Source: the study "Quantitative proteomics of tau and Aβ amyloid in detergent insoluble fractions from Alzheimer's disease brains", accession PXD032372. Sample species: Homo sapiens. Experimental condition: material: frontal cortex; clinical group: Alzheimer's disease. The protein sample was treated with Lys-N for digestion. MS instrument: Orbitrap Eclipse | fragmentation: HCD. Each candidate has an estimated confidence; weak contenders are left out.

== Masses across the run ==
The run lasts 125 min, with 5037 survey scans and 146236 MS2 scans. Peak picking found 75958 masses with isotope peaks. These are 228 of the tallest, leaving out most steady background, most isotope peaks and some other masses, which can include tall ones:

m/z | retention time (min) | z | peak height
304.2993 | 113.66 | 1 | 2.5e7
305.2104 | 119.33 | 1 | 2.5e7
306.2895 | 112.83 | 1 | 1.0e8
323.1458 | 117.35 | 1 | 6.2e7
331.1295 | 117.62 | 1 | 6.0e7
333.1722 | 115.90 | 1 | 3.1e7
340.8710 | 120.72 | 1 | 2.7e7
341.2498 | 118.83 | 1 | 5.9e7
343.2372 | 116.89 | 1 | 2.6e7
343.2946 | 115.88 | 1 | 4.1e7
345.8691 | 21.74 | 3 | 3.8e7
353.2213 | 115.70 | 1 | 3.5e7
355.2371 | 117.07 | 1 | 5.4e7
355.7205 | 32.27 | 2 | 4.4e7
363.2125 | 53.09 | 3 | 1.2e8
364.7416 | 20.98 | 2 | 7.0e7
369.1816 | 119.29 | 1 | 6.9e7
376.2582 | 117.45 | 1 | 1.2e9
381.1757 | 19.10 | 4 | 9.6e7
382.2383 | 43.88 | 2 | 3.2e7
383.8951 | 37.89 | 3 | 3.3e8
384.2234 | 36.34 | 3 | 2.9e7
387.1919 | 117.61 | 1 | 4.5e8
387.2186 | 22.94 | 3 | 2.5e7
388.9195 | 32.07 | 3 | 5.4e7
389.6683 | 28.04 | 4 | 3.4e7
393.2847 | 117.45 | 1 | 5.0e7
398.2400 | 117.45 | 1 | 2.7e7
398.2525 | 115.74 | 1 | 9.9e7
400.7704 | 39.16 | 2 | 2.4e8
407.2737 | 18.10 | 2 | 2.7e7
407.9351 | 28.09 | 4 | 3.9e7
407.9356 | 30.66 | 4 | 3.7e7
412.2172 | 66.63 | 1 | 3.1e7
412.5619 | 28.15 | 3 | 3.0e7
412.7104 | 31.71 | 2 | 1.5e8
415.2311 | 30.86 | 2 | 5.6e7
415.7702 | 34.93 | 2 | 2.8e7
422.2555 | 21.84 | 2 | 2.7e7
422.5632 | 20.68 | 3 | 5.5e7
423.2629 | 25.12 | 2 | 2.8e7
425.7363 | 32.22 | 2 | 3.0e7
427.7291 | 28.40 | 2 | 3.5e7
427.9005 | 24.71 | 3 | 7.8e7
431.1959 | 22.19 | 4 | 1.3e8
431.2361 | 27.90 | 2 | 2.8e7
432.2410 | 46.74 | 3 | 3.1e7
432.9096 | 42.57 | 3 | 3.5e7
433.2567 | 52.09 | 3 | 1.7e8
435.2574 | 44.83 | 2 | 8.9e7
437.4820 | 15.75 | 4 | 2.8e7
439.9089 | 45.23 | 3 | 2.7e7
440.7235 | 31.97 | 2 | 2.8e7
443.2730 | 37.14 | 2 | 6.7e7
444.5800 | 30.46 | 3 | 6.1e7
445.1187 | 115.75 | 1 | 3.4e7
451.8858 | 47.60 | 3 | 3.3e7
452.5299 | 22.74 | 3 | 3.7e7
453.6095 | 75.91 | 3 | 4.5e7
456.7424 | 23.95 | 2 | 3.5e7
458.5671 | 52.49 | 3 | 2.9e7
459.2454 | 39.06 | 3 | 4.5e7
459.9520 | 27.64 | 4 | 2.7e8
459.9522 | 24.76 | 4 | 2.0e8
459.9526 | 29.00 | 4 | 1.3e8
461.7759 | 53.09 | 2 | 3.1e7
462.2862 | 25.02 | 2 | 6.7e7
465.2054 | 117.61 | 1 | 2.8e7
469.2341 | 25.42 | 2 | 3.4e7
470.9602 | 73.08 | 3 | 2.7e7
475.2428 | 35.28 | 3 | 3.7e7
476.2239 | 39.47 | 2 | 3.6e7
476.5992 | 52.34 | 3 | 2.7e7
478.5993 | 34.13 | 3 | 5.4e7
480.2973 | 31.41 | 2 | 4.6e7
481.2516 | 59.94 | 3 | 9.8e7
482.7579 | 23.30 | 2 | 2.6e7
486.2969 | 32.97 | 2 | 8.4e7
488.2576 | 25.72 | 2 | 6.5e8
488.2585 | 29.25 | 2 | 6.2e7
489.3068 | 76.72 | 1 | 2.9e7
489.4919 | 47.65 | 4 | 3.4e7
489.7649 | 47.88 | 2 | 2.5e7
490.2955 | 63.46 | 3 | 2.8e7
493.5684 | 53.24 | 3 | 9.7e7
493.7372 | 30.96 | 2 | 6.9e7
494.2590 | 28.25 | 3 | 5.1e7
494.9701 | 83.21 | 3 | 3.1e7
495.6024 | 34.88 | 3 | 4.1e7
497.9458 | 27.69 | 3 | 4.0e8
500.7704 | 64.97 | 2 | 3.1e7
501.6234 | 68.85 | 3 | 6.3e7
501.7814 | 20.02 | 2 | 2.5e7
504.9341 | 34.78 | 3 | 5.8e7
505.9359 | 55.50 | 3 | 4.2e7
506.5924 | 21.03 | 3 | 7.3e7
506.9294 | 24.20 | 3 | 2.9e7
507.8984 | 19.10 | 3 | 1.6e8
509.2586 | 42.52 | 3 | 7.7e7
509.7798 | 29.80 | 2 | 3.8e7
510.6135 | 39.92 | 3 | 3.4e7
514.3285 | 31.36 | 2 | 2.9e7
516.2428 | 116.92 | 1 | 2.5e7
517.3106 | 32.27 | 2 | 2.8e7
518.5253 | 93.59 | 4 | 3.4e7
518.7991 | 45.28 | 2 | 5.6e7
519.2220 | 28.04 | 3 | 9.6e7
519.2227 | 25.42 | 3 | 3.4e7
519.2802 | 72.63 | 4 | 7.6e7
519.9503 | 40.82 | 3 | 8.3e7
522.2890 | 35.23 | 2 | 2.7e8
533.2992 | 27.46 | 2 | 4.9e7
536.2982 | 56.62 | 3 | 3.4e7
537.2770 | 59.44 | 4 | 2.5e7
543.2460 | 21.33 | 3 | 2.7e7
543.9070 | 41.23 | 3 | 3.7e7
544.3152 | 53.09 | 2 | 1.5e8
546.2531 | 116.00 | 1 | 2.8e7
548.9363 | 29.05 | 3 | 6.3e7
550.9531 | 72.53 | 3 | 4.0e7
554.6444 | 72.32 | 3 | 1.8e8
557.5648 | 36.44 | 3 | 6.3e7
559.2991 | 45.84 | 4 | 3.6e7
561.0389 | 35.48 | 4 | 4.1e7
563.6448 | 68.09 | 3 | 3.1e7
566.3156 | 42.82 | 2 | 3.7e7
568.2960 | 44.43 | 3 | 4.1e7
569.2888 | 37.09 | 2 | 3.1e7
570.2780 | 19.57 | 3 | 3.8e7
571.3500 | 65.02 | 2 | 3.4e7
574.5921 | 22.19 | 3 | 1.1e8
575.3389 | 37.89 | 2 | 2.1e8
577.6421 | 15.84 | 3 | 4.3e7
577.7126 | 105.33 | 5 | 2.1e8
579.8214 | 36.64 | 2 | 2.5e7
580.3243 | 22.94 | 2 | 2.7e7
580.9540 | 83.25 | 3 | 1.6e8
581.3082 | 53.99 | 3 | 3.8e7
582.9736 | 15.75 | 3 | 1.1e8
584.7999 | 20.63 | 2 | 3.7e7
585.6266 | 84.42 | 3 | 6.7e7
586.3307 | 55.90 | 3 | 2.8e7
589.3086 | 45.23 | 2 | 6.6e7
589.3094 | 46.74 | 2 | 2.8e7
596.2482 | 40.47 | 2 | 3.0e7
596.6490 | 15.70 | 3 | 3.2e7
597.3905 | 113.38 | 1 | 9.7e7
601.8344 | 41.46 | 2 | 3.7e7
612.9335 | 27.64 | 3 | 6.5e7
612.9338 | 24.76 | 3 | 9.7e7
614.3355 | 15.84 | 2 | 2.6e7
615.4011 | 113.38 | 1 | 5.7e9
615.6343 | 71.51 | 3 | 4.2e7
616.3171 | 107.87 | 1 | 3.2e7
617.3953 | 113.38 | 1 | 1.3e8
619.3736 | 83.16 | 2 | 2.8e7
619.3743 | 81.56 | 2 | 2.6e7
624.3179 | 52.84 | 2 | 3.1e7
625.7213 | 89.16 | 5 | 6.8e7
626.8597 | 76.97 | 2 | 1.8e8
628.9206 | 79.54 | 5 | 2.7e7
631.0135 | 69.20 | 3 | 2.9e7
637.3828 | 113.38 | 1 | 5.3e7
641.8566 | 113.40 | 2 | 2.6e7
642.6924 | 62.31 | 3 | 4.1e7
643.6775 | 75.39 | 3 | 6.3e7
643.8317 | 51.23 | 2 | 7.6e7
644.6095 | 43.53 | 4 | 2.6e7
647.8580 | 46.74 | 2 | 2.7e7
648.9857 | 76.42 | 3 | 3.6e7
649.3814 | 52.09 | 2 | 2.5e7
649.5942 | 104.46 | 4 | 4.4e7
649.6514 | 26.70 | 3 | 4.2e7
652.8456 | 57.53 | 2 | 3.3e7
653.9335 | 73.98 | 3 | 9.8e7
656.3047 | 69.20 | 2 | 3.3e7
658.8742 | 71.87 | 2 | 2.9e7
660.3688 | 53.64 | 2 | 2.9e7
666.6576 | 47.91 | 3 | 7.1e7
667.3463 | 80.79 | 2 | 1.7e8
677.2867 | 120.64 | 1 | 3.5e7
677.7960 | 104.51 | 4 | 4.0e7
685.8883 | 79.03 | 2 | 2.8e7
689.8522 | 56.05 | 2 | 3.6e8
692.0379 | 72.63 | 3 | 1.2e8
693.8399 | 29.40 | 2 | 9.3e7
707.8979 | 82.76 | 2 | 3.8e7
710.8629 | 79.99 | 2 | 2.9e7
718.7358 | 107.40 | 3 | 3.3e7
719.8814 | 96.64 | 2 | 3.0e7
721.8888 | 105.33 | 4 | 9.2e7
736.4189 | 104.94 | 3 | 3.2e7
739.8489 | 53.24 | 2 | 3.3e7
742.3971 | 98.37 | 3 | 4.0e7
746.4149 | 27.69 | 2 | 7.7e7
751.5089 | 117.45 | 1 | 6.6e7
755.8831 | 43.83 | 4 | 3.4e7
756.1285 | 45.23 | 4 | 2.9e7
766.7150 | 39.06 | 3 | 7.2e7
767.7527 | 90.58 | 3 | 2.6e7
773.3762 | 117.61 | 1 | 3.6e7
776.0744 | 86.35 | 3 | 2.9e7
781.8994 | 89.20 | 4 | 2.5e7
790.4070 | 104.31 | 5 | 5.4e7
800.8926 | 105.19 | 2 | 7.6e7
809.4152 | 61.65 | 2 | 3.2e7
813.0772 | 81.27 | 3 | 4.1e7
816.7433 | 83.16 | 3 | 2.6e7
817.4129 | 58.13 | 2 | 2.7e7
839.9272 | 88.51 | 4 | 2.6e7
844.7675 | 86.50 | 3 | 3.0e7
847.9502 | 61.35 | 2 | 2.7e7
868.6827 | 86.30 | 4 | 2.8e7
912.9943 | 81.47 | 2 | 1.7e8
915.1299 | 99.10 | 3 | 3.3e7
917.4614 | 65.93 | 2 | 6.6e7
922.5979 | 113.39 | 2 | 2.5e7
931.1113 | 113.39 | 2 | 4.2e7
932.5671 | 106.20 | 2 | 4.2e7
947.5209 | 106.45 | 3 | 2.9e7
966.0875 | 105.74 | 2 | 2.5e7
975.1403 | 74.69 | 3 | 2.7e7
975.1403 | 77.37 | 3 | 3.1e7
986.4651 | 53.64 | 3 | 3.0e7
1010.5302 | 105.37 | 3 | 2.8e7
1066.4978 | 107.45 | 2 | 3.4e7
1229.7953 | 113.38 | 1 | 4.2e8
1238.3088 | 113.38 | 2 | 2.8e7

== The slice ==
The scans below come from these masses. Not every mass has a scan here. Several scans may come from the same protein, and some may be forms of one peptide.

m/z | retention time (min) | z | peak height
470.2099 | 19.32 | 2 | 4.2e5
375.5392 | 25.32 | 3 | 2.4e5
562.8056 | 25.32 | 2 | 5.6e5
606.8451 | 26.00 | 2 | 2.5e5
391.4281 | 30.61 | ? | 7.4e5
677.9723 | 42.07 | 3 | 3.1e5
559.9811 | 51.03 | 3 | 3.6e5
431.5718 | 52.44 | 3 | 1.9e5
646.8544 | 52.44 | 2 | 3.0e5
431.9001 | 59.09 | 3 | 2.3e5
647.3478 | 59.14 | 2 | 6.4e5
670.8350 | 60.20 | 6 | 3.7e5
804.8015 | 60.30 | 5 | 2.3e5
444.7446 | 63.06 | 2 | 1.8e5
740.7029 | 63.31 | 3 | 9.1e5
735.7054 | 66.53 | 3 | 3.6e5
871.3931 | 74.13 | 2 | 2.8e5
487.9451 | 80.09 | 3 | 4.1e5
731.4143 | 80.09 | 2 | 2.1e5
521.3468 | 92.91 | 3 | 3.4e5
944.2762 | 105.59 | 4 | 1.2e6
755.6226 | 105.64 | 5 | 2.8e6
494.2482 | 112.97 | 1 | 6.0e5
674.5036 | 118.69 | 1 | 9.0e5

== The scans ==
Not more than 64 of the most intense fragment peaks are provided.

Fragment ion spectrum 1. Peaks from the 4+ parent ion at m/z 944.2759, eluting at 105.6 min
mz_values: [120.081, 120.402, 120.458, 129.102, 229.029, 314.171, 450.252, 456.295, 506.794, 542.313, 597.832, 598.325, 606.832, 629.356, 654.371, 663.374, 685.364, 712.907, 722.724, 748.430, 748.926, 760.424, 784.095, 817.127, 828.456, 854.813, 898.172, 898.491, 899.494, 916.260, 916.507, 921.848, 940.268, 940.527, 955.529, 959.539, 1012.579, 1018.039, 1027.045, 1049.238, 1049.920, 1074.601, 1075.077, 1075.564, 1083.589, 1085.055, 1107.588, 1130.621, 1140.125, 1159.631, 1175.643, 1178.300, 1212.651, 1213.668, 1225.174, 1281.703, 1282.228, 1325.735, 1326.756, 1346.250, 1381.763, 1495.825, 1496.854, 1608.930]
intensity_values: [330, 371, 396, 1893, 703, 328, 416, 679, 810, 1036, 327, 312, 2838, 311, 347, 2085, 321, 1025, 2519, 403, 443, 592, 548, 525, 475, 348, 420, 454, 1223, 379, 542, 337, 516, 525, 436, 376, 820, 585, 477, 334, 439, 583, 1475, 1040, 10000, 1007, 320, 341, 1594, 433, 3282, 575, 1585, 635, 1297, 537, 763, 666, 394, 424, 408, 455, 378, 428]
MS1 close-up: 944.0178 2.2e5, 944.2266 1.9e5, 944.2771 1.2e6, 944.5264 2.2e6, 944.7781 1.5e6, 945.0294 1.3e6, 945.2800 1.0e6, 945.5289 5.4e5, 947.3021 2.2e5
Fragment ions: 456.30 = y4; 898.49 = y16²⁺; 1083.59 = y19²⁺ +PC(cam)L; 722.72 = y19³⁺; 1140.13 = y20²⁺ +L; 760.42 = y20³⁺; 1175.64 = y21²⁺ +A; 784.10 = y21³⁺; 1225.17 = y22²⁺ +V; 817.13 = y22³⁺; 1281.70 = y23²⁺ +L; 854.81 = y23³⁺; 1346.25 = y24²⁺ +E; 1381.76 = y25²⁺ +A; 1049.24 = y29³⁺; 1178.30 = y34³⁺; 629.36 = b7; 828.46 = b9 +QA; 899.49 = b10 +A; 450.25 = b10²⁺; 1012.58 = b11 +L; 506.79 = b11²⁺; 542.31 = b12²⁺ +A; 1212.65 = b13 +E; 606.83 = b13²⁺; 1325.74 = b14 +L; 663.37 = b14²⁺; 712.91 = b15²⁺ +V; 1495.83 = b16 +A; 748.43 = b16²⁺; 1608.93 = b17 +L; 1130.62 = b33³⁺; 1075.08 = y19-NH3²⁺; 597.83 = b13-H2O²⁺; 598.33 = b13-NH3²⁺; 654.37 = b14-H2O²⁺; 314.17 = int(LAE); 120.08 = imm. F; 748.93 = b16²⁺ isotope
Top hit: KLGSGSVQAALAELVALPC(cam)LFTLQPRPSAARDAPRI (prob. 90%)
Source protein: Neurocan core protein (NCAN, O14594)

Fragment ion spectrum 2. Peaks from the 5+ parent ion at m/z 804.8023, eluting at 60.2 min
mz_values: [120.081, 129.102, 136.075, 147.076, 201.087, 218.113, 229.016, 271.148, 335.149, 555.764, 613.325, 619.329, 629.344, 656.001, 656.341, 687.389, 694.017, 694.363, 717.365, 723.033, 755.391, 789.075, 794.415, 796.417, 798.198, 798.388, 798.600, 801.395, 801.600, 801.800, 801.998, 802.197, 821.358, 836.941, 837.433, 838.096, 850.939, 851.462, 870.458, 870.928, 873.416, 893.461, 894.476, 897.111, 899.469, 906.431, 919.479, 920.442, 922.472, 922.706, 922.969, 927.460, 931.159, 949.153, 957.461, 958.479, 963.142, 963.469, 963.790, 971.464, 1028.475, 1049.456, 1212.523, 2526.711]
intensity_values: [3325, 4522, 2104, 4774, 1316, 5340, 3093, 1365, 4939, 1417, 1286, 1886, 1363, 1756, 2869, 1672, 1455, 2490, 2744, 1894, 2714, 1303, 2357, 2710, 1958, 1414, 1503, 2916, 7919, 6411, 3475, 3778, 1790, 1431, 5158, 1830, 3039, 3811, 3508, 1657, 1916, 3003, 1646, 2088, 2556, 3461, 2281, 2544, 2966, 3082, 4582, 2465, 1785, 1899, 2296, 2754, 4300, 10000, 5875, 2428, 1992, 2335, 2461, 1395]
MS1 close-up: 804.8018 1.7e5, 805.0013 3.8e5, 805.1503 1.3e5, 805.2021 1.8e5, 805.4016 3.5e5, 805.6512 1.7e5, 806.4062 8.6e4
Fragment ions: 335.15 = y2 +C(cam)R; 821.36 = y6; 920.44 = y7 +V; 1049.46 = y8 +E; 1212.52 = y9 +Y; 870.93 = y14²⁺; 927.46 = y15²⁺ +I; 687.39 = b6; 794.42 = b14²⁺; 850.94 = b15²⁺ +L; 919.48 = b16²⁺ +H; 613.33 = b16³⁺; 656.00 = b17³⁺ +Q; 694.02 = b18³⁺ +N; 723.03 = b19³⁺ +S; 801.40 = prec-NH3⁵⁺; 136.08 = imm. Y; 656.34 = b17³⁺ isotope; 801.60 = prec-NH3⁵⁺ isotope; 801.80 = prec-NH3⁵⁺ 2nd isotope; 802.00 = prec-NH3⁵⁺ 3rd isotope
Top hit: KRATTEDRNTALETLHQNSITQVSIYEVDKQDC(cam)R (prob. 90%)
Source protein: Actin-related protein 2/3 complex subunit 1A (ARPC1A, Q92747)

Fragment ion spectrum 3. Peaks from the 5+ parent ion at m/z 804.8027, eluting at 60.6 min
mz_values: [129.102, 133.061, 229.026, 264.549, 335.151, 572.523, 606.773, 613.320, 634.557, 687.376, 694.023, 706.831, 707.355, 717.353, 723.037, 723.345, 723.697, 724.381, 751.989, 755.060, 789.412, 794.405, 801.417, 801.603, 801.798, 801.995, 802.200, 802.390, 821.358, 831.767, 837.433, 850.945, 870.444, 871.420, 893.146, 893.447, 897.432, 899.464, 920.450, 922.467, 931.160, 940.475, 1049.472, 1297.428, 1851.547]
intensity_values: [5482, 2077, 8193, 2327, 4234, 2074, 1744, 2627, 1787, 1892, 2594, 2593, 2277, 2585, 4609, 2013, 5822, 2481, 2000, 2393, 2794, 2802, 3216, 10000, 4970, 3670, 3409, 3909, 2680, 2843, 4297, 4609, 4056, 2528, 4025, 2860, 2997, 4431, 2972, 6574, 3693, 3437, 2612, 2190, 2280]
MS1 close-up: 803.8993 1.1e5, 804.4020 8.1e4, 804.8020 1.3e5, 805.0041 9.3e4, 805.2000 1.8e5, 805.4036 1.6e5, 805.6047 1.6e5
The same precursor as scan 2 and at about the same time. The peaks in common include scan 2's b14²⁺, b15²⁺, b16³⁺, b18³⁺, b19³⁺, y2, y6 and y8.
Fragment ions: 335.15 = y2 +C(cam)R; 821.36 = y6; 1049.47 = y8 +EV; 606.77 = y9²⁺ +Y; 706.83 = y11²⁺ +SI; 687.38 = b6; 802.39 = b7 +D; 794.41 = b14²⁺; 850.95 = b15²⁺ +L; 613.32 = b16³⁺ +H; 694.02 = b18³⁺ +QN; 723.04 = b19³⁺ +S
Top hit: KRATTEDRNTALETLHQNSITQVSIYEVDKQDC(cam)R (prob. 90%)
Source protein: Actin-related protein 2/3 complex subunit 1A (ARPC1A, Q92747)

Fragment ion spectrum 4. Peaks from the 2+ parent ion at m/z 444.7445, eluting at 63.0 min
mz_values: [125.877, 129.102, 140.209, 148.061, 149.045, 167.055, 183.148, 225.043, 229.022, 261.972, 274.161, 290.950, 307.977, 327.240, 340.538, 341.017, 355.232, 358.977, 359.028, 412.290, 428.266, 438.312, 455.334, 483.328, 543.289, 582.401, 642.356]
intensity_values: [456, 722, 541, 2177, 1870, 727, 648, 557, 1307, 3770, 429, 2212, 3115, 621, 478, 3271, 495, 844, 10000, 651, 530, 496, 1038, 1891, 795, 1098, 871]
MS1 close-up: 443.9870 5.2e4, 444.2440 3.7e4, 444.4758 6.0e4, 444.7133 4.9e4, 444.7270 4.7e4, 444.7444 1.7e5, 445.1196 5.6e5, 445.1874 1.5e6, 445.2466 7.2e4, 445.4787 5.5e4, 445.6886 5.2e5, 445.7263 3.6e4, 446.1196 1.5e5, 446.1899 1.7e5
Fragment ions: 148.06 = y1 +E; 428.27 = b3 +KIW; 543.29 = b4 +D; 642.36 = b5 +V
Top hit: KIWDVVE (prob. 70%)
Source protein: Complement C3 (C3, P01024), if the peptide is right

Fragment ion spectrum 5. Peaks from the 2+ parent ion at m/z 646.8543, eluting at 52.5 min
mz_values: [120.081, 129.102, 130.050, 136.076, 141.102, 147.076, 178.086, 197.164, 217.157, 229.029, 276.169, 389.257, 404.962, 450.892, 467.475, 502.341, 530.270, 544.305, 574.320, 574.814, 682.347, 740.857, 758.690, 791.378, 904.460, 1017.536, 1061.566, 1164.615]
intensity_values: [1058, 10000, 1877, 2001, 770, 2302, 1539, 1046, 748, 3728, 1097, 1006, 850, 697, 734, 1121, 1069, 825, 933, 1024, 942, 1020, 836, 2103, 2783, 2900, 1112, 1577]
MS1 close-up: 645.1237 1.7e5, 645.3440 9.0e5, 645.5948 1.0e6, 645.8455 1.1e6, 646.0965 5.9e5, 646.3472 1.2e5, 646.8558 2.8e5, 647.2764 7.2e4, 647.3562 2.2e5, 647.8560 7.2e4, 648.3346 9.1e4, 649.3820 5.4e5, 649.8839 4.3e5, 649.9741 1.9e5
Fragment ions: 217.16 = y2 +VV; 791.38 = y7; 904.46 = y8 +I; 1017.54 = y9 +L; 1164.62 = y10 +F; 276.17 = b2 +KF; 389.26 = b3 +L; 502.34 = b4 +I; 530.27 = b9-NH3²⁺; 120.08 = imm. F
Top hit: KFLIDKNGC(cam)VV (prob. 99%)
Source protein: Phospholipid hydroperoxide glutathione peroxidase GPX4 (GPX4, P36969)

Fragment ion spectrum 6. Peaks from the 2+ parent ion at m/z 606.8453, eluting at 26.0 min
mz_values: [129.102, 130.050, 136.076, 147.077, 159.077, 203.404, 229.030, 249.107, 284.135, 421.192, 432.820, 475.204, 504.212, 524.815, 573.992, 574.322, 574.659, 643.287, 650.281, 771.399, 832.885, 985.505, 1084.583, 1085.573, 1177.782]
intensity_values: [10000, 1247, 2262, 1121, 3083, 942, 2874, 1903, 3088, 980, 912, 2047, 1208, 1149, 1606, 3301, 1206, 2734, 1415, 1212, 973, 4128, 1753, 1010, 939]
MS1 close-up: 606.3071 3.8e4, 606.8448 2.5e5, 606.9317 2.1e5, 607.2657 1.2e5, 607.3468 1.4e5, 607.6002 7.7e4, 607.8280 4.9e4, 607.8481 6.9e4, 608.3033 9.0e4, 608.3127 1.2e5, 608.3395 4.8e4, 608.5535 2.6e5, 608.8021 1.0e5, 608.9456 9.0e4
Fragment ions: 249.11 = y2 +TE; 475.20 = y4 +PE; 643.29 = y6 +PA; 771.40 = y7 +K; 985.51 = y9 +TI; 1084.58 = y10 +V; 130.05 = y1-H2O; 524.82 = b10-NH3²⁺
Top hit: KVTIKPAPETE (prob. 99%)
Source protein: Complement C3 (C3, P01024)

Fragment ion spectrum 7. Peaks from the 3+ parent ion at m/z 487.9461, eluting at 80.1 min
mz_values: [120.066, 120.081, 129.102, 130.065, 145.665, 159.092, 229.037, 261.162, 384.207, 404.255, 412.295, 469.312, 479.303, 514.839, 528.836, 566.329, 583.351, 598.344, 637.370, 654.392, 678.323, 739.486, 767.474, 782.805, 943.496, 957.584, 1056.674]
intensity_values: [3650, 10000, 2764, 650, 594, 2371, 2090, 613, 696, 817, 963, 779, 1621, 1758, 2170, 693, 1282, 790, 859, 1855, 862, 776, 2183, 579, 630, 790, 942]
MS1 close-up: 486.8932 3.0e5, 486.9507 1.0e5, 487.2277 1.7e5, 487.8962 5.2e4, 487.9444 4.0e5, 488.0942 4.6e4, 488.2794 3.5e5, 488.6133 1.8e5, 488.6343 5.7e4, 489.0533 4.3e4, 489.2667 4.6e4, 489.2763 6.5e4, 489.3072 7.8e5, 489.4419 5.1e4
Fragment ions: 120.07 = y1 +T; 412.30 = b4; 469.31 = b5 +G; 583.35 = b6 +N; 654.39 = b7 +A; 767.47 = b8 +I; 598.34 = b11²⁺ +KWN; 678.32 = y5-NH3; 566.33 = b6-NH3; 637.37 = b7-NH3; 120.08 = imm. F; 159.09 = imm. W
Top hit: KGILGNAIKWNFT (prob. 99%)
Source protein: Phospholipid hydroperoxide glutathione peroxidase GPX4 (GPX4, P36969)

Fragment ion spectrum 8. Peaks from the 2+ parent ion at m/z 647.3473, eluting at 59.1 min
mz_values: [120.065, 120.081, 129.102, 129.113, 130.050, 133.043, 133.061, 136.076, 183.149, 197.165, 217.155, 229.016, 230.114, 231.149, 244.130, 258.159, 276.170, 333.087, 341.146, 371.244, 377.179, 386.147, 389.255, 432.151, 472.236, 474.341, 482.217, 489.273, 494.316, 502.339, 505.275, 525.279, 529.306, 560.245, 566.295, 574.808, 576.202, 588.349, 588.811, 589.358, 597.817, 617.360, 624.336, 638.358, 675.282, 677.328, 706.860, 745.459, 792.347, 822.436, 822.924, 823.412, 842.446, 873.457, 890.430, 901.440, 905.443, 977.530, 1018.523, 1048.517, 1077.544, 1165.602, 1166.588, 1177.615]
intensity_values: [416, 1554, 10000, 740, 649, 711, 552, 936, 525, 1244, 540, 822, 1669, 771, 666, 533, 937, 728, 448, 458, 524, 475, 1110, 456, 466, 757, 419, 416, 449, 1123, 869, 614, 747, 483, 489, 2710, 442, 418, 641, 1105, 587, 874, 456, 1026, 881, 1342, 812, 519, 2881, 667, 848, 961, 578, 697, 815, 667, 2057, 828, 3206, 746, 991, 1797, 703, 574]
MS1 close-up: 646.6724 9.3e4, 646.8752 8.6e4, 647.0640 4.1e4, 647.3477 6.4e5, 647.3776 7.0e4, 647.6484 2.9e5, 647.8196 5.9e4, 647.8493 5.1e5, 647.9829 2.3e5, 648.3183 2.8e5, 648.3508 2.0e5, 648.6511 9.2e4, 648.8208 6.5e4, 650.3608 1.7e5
Relative to scan 5, the neutral mass is about 0.99 Da heavier. The peaks in common include scan 5's b2, b3, b4 and y2. Moved by the same mass: scan 5's y7 to 792.35, y8 to 905.44, y9 to 1018.52, y10 to 1165.60.
Fragment ions: 217.16 = y2 +VV; 377.18 = y3 +C(cam); 677.33 = y6 +KN(deam)G; 792.35 = y7 +D; 905.44 = y8 +I; 1018.52 = y9 +L; 1165.60 = y10 +F; 276.17 = b2 +KF; 389.26 = b3 +L; 502.34 = b4 +I; 617.36 = b5 +D; 745.46 = b6 +K; 1077.54 = b9 +N(deam)GC(cam); 588.81 = b10²⁺ +V; 258.16 = b2-H2O; 371.24 = b3-H2O; 474.34 = a4; 333.09 = int(N(deam)GC(cam)); 432.15 = int(N(deam)GC(cam)V); 489.27 = int(FLID); 120.08 = imm. F; 133.04 = imm. C(cam)
Top hit: KFLIDKN(deam)GC(cam)VV (prob. 95%)
Source protein: Phospholipid hydroperoxide glutathione peroxidase GPX4 (GPX4, P36969)

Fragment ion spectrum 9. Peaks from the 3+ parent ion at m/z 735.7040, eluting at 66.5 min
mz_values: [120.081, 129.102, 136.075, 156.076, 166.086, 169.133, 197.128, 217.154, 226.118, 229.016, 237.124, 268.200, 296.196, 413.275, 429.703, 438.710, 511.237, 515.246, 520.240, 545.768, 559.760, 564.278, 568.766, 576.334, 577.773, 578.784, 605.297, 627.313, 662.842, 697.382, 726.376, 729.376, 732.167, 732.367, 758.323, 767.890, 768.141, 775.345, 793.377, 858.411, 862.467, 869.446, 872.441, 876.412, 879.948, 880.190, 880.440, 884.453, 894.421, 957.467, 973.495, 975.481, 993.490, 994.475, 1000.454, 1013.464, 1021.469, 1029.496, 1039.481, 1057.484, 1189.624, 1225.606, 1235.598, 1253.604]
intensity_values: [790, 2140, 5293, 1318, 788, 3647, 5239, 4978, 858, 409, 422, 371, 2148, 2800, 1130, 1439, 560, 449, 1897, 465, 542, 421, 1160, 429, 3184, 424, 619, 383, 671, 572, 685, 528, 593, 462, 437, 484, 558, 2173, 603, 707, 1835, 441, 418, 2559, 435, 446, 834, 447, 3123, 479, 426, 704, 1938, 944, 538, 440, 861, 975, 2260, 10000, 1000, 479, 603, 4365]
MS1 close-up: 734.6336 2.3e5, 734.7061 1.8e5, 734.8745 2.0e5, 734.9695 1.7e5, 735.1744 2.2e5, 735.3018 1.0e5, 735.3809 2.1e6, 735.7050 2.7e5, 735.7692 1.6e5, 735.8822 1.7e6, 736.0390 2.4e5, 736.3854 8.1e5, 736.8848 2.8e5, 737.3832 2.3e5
Fragment ions: 166.09 = y1 +F; 237.12 = y2 +A; 862.47 = y8; 879.95 = y17²⁺; 775.35 = b8; 1000.45 = b10 +PQ; 869.45 = b17²⁺; 973.50 = y9-NH3; 1029.50 = y20-H2O²⁺; 758.32 = b8-NH3; 975.48 = b19-H2O²⁺; 729.38 = prec-H2O³⁺; 120.08 = imm. F
Top hit: KMADSGGQPQLTQPGKLTEAF as its M+1 isotope (prob. 90%)
Source protein: Protein NDRG2 (NDRG2, Q9UN36)

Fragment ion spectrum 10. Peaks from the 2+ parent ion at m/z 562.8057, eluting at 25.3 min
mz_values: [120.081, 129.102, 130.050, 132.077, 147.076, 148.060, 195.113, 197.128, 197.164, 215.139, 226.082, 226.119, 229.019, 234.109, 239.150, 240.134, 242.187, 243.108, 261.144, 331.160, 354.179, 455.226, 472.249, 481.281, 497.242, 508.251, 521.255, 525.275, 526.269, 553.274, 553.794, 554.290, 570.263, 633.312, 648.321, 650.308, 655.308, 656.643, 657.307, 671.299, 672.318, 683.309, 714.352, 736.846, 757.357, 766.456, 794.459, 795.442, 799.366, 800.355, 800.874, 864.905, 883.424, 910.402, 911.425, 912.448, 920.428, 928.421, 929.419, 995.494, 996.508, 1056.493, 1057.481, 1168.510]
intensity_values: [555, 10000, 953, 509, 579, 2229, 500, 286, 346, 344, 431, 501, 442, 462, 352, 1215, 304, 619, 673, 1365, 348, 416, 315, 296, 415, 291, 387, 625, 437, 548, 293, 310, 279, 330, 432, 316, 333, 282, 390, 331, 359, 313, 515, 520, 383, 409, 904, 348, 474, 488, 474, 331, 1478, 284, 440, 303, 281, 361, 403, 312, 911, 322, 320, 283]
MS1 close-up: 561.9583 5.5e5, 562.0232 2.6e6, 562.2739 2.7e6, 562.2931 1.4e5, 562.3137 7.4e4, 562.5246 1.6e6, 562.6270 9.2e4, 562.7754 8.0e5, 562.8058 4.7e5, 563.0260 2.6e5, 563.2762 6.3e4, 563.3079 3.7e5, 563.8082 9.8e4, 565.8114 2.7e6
Fragment ions: 147.08 = y1 +Q; 234.11 = y2 +S; 331.16 = y3 +P; 683.31 = y6 +NTH; 883.42 = y8 +SI; 996.51 = y9 +L; 242.19 = b2 +KL; 794.46 = b7; 130.05 = y1-NH3; 766.46 = a7; 553.79 = prec-H2O²⁺; 554.29 = prec-NH3²⁺
Top hit: KLSINTHPSQ (prob. 99%)
Source protein: Complement C3 (C3, P01024)

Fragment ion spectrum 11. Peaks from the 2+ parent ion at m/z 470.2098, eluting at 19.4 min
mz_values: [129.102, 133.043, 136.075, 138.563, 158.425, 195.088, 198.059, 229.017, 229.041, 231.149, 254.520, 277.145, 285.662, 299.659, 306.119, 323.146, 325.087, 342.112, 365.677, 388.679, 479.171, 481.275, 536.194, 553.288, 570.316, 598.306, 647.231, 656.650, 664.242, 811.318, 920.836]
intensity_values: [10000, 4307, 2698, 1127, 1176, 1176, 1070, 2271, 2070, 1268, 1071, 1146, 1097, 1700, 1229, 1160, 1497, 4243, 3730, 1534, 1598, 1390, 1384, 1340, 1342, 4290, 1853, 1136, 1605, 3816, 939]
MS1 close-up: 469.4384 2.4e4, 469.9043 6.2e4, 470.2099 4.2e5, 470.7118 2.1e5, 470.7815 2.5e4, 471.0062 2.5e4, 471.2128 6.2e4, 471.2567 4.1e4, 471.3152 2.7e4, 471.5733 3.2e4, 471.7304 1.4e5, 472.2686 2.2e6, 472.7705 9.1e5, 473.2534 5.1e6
Fragment ions: 342.11 = y2 +C(cam)Y; 479.17 = y3 +H; 536.19 = y4 +G; 664.24 = y5 +Q; 811.32 = y6 +F; 598.31 = b5; 299.66 = b5²⁺; 647.23 = y5-NH3; 570.32 = a5; 323.15 = int(QGH); 133.04 = imm. C(cam); 136.08 = imm. Y
Top hit: KFQGHC(cam)Y (prob. 99%)
Source protein: Neurocan core protein (NCAN, O14594)

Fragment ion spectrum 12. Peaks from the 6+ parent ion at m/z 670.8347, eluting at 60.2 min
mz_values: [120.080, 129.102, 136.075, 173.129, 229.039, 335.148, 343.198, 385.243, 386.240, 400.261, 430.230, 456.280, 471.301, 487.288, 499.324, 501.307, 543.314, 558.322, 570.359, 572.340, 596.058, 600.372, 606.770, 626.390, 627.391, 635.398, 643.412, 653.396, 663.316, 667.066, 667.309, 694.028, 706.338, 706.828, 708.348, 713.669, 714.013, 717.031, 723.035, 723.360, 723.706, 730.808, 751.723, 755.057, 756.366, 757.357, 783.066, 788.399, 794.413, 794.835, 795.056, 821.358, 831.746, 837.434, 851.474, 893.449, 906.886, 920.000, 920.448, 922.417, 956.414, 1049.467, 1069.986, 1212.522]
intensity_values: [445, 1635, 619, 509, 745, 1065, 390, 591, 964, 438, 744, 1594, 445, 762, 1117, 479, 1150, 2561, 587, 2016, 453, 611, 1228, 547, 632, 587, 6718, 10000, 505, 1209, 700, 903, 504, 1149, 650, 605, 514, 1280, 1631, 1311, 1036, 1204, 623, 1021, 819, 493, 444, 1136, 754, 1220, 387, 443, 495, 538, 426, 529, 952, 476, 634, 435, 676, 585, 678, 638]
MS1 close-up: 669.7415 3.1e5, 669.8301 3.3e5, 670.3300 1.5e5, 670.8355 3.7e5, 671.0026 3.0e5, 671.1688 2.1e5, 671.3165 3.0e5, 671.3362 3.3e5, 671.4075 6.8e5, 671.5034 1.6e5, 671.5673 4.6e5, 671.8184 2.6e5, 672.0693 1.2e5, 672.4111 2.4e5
Same neutral mass as scan 2, at another charge and at about the same time. The peaks in common include that scan's b14²⁺, b18³⁺, b19³⁺, y2, y6, y8 and y9.
Fragment ions: 335.15 = y2 +C(cam)R; 706.34 = y5 +KQD; 821.36 = y6 +D; 1049.47 = y8 +EV; 1212.52 = y9 +Y; 606.77 = y9²⁺; 663.32 = y10²⁺ +I; 706.83 = y11²⁺ +S; 756.37 = y12²⁺ +V; 794.41 = b14²⁺; 694.03 = b18³⁺; 723.04 = b19³⁺ +S; 136.08 = imm. Y
Top hit: KRATTEDRNTALETLHQNSITQVSIYEVDKQDC(cam)R (prob. 90%)
Source protein: Actin-related protein 2/3 complex subunit 1A (ARPC1A, Q92747)

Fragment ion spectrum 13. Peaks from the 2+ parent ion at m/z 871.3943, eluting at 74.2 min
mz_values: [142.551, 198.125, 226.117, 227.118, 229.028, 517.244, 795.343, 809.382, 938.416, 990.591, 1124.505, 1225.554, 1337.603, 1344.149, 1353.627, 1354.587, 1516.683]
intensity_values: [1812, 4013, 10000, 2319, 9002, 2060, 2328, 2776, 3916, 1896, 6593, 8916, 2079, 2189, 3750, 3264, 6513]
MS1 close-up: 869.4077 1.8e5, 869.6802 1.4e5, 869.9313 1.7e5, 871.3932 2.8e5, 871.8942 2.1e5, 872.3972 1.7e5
Fragment ions: 809.38 = y7; 938.42 = y8 +E; 1124.51 = y9 +W; 1225.55 = y10 +T; 1353.63 = y11 +Q; 1516.68 = y12 +Y; 226.12 = b2 +PQ; 517.24 = b4 +YQ; 198.13 = a2
Top hit: PQYQTWEEFSRAAE (prob. 90%)
Source protein: Signal recognition particle 9 kDa protein (SRP9, P49458)

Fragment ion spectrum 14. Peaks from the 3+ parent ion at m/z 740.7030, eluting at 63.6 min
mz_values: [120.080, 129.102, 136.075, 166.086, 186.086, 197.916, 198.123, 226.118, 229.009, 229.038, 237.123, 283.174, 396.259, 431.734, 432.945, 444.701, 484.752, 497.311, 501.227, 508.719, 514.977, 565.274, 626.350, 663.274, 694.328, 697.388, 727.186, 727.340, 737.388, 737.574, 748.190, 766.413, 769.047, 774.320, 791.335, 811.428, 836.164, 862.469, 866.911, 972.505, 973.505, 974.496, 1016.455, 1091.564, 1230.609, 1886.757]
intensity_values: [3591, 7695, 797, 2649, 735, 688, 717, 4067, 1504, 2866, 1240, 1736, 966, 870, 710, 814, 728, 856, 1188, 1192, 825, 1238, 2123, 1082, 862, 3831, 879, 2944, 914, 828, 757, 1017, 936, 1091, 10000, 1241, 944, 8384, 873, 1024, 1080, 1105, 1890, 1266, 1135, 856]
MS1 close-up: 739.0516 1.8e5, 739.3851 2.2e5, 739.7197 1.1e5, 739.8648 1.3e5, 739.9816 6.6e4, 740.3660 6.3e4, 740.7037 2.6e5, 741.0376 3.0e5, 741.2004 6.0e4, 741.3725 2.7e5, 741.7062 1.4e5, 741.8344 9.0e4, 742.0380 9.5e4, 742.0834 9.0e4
Fragment ions: 166.09 = y1 +F; 237.12 = y2 +A; 862.47 = y8; 431.73 = y8²⁺; 1091.56 = y10 +TQ; 663.27 = b7; 791.34 = b8 +Q; 444.70 = b9²⁺ +P; 1016.46 = b10 +Q; 508.72 = b10²⁺; 565.27 = b11²⁺ +L; 972.51 = y9-H2O; 973.51 = y9-NH3; 283.17 = b3-CH4SO; 727.34 = b8-CH4SO; 774.32 = b8-NH3; 186.09 = int(GQ); 198.12 = int(QP-CO); 226.12 = int(QP); 396.26 = int(PGKL); 497.31 = int(PGKLT); 626.35 = int(PGKLTE); 120.08 = imm. F
Top hit: KM(ox)ADSGGQPQLTQPGKLTEAF (prob. 90%)
Source protein: Protein NDRG2 (NDRG2, Q9UN36)

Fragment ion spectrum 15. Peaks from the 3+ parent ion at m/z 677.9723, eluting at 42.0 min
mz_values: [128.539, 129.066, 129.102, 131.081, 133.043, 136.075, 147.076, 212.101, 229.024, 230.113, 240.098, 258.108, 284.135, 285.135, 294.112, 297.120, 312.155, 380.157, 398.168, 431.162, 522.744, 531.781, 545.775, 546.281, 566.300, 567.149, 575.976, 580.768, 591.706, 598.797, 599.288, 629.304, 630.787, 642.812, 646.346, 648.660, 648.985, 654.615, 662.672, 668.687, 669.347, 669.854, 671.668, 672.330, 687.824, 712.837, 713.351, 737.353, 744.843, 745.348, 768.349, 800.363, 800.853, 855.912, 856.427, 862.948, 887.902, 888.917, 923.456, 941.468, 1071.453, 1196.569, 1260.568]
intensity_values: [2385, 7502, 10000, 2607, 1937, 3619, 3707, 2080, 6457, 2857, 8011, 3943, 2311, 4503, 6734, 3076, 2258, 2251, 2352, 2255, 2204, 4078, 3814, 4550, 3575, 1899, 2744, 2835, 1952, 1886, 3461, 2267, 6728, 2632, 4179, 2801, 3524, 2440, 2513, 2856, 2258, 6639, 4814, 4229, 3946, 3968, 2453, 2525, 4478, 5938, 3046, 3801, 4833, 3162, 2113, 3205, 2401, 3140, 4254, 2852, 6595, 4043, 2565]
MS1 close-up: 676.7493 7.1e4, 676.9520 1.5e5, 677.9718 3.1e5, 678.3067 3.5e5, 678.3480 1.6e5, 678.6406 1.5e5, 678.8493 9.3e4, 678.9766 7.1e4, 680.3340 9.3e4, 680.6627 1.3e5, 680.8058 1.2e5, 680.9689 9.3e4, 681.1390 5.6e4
Fragment ions: 147.08 = y1 +Q; 294.11 = y2 +M(ox); 431.16 = y3 +H; 522.74 = y9²⁺; 1260.57 = y11 +TD; 630.79 = y11²⁺; 887.90 = y16²⁺; 258.11 = b2 +EQ; 744.84 = b14²⁺; 129.07 = y1-H2O; 1196.57 = y11-CH4SO; 800.36 = y14-NH3²⁺; 240.10 = b2-H2O; 297.12 = b3-H2O; 398.17 = b4-H2O; 230.11 = a2; 745.35 = b14²⁺ isotope
Top hit: EQGTQDITDASERGLHM(ox)Q (prob. 90%)
Source protein: Neurocan core protein (NCAN, O14594)

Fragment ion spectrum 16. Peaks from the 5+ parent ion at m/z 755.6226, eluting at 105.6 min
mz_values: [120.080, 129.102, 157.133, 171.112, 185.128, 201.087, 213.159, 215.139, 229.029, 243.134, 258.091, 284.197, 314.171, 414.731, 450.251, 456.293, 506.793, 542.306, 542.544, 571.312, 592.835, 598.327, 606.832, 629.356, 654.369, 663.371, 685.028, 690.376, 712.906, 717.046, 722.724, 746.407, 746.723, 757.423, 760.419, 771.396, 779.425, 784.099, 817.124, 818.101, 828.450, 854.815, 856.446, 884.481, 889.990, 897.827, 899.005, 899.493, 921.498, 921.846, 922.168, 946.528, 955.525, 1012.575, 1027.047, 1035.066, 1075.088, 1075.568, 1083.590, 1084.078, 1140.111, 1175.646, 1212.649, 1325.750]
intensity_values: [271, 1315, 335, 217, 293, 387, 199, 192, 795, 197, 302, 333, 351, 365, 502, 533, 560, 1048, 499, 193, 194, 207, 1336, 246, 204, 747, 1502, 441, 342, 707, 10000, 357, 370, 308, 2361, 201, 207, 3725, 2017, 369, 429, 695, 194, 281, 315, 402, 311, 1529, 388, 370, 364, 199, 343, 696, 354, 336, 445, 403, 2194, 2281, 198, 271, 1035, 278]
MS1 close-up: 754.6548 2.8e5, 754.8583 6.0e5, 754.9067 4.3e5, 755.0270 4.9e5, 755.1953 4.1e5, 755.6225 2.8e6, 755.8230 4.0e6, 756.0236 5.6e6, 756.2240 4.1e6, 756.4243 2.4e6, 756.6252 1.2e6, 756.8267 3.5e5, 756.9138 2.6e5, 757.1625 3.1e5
The same neutral mass as scan 1, at another charge and at about the same time. Shared peaks include scan 1's y19²⁺, y19³⁺, y20²⁺, y20³⁺, y21²⁺, y21³⁺, y22³⁺ and y23³⁺.
Fragment ions: 456.29 = y4; 571.31 = y5 +D; 1035.07 = y18²⁺; 690.38 = y18³⁺; 1083.59 = y19²⁺ +P; 722.72 = y19³⁺; 1140.11 = y20²⁺ +L; 760.42 = y20³⁺; 1175.65 = y21²⁺ +A; 784.10 = y21³⁺; 817.12 = y22³⁺ +V; 854.82 = y23³⁺ +L; 897.83 = y24³⁺ +E; 921.50 = y25³⁺ +A; 629.36 = b7; 757.42 = b8 +Q; 828.45 = b9 +A; 414.73 = b9²⁺; 899.49 = b10 +A; 450.25 = b10²⁺; 1012.58 = b11 +L; 506.79 = b11²⁺; 542.31 = b12²⁺ +A; 1212.65 = b13 +E; 606.83 = b13²⁺; 1325.75 = b14 +L; 663.37 = b14²⁺; 712.91 = b15²⁺ +V; 889.99 = y16-NH3²⁺; 946.53 = y17-NH3²⁺; 1075.09 = y19-NH3²⁺; 598.33 = b13-NH3²⁺; 654.37 = b14-H2O²⁺; 157.13 = int(AL-CO); 171.11 = int(LG); 185.13 = int(AL); 201.09 = int(AE); 213.16 = int(LV); 215.14 = int(TL); 243.13 = int(EL); 258.09 = int(PC(cam)); 284.20 = int(LVA); 314.17 = int(LAE); 120.08 = imm. F
Top hit: KLGSGSVQAALAELVALPC(cam)LFTLQPRPSAARDAPRI (prob. 90%)
Source protein: Neurocan core protein (NCAN, O14594)

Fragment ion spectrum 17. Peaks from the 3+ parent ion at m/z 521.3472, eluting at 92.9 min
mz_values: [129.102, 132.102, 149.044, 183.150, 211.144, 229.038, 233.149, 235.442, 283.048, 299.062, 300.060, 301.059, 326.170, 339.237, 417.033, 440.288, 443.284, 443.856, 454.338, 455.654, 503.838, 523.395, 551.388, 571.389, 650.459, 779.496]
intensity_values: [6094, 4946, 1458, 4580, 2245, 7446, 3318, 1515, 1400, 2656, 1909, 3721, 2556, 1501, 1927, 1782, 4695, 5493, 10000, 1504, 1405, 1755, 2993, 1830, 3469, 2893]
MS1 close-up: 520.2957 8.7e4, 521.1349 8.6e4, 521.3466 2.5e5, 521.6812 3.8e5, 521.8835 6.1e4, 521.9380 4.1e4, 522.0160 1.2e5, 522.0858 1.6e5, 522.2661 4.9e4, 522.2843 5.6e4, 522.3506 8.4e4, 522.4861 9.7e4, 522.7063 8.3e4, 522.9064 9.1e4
Fragment ions: 132.10 = y1 +L; 233.15 = y2 +T; 443.28 = y4 +PI; 571.39 = y5 +K; 454.34 = b4; 551.39 = b5 +P; 650.46 = b6 +V; 779.50 = b7 +E; 523.40 = a5; 183.15 = int(PI-CO); 211.14 = int(PI); 326.17 = int(PVE); 339.24 = int(IKP); 440.29 = int(KPIT)
Top hit: KILVPVEVIKPITL (prob. 99%)
Source protein: Plexin-A4 (PLXNA4, Q9HCM2)

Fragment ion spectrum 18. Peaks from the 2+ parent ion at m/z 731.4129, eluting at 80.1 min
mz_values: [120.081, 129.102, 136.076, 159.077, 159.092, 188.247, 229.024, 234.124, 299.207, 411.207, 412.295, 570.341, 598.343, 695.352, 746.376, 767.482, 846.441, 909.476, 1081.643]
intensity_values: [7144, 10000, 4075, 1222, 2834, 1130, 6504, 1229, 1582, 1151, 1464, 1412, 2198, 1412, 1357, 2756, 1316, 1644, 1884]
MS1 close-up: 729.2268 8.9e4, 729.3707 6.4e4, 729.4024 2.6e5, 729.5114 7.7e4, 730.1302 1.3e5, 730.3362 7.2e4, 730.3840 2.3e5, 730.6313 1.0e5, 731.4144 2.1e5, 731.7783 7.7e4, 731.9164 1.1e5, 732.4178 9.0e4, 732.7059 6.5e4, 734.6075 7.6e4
Same neutral mass as scan 7, in a different charge state and at about the same time. The peaks in common include scan 7's b4, b8 and b11²⁺.
Fragment ions: 695.35 = y5; 299.21 = b3 +KGI; 412.30 = b4 +L; 767.48 = b8; 1081.64 = b10 +KW; 598.34 = b11²⁺ +N; 120.08 = imm. F; 159.09 = imm. W
Top hit: KGILGNAIKWNFT (prob. 90%)
Source protein: Phospholipid hydroperoxide glutathione peroxidase GPX4 (GPX4, P36969)

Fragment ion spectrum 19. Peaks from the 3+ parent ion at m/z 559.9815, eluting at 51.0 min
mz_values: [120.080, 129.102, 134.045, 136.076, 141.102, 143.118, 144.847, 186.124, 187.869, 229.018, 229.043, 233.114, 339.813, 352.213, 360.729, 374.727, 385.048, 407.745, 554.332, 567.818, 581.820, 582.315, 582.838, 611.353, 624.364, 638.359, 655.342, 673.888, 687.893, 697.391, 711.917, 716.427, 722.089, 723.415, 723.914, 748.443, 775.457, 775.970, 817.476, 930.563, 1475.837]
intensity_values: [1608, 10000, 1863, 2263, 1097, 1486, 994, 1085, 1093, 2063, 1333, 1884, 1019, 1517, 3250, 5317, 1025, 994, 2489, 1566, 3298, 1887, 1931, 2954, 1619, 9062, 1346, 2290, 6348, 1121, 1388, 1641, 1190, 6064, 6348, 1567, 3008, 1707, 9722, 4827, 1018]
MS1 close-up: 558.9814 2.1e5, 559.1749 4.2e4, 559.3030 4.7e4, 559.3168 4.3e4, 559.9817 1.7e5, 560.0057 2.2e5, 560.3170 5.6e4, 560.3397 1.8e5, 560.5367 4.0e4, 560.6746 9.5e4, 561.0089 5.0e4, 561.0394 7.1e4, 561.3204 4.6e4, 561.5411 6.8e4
Fragment ions: 134.05 = y1 +D; 233.11 = y2 +V; 581.82 = b11²⁺; 638.36 = b12²⁺ +L; 687.89 = b13²⁺ +V; 723.42 = b14²⁺ +A; 723.91 = b14²⁺ isotope
Top hit: KIEGDHGARVVLVAVD (prob. 90%)
Source protein: Complement C3 (C3, P01024)

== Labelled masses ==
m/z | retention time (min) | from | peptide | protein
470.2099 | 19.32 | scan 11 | KFQGHC(cam)Y | NCAN
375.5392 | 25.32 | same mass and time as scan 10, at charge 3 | KLSINTHPSQ | C3
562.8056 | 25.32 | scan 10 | KLSINTHPSQ | C3
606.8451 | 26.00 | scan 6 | KVTIKPAPETE | C3
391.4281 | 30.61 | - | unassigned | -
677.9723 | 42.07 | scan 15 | EQGTQDITDASERGLHM(ox)Q | NCAN
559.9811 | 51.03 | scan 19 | KIEGDHGARVVLVAVD | C3
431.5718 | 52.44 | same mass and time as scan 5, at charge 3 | KFLIDKNGC(cam)VV | GPX4
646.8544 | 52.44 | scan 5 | KFLIDKNGC(cam)VV | GPX4
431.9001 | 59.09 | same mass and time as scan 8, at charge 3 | KFLIDKN(deam)GC(cam)VV | GPX4
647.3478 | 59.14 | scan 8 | KFLIDKN(deam)GC(cam)VV | GPX4
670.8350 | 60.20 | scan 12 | KRATTEDRNTALETLHQNSITQVSIYEVDKQDC(cam)R | ARPC1A
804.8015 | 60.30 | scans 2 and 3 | KRATTEDRNTALETLHQNSITQVSIYEVDKQDC(cam)R | ARPC1A
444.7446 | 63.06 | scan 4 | KIWDVVE (uncertain) | C3, if the peptide is right
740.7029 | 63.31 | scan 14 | KM(ox)ADSGGQPQLTQPGKLTEAF | NDRG2
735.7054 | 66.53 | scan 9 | KMADSGGQPQLTQPGKLTEAF as its M+1 isotope | NDRG2
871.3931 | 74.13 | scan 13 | PQYQTWEEFSRAAE | SRP9
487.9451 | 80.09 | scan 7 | KGILGNAIKWNFT | GPX4
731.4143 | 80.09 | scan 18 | KGILGNAIKWNFT | GPX4
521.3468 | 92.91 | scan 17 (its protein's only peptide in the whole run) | KILVPVEVIKPITL | PLXNA4 (rests on one peptide)
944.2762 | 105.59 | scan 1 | KLGSGSVQAALAELVALPC(cam)LFTLQPRPSAARDAPRI | NCAN
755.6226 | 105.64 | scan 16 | KLGSGSVQAALAELVALPC(cam)LFTLQPRPSAARDAPRI | NCAN
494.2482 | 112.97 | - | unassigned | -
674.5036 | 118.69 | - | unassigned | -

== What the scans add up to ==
- Scans 1, 11, 15 and 16: 3 peptides of Neurocan core protein (NCAN, O14594). These scans cover residues 23-76 and 1094-1100 of its 1321 residues.
- Scans 5, 7, 8 and 18: 2 peptides of Phospholipid hydroperoxide glutathione peroxidase GPX4 (GPX4, P36969). These scans cover residues 154-177 of its 197 residues.
- Scans 6, 10 and 19: 3 peptides of Complement C3 (C3, P01024). These scans cover residues 408-417, 584-599 and 1364-1374 of its 1663 residues. Scan 4 may belong here too.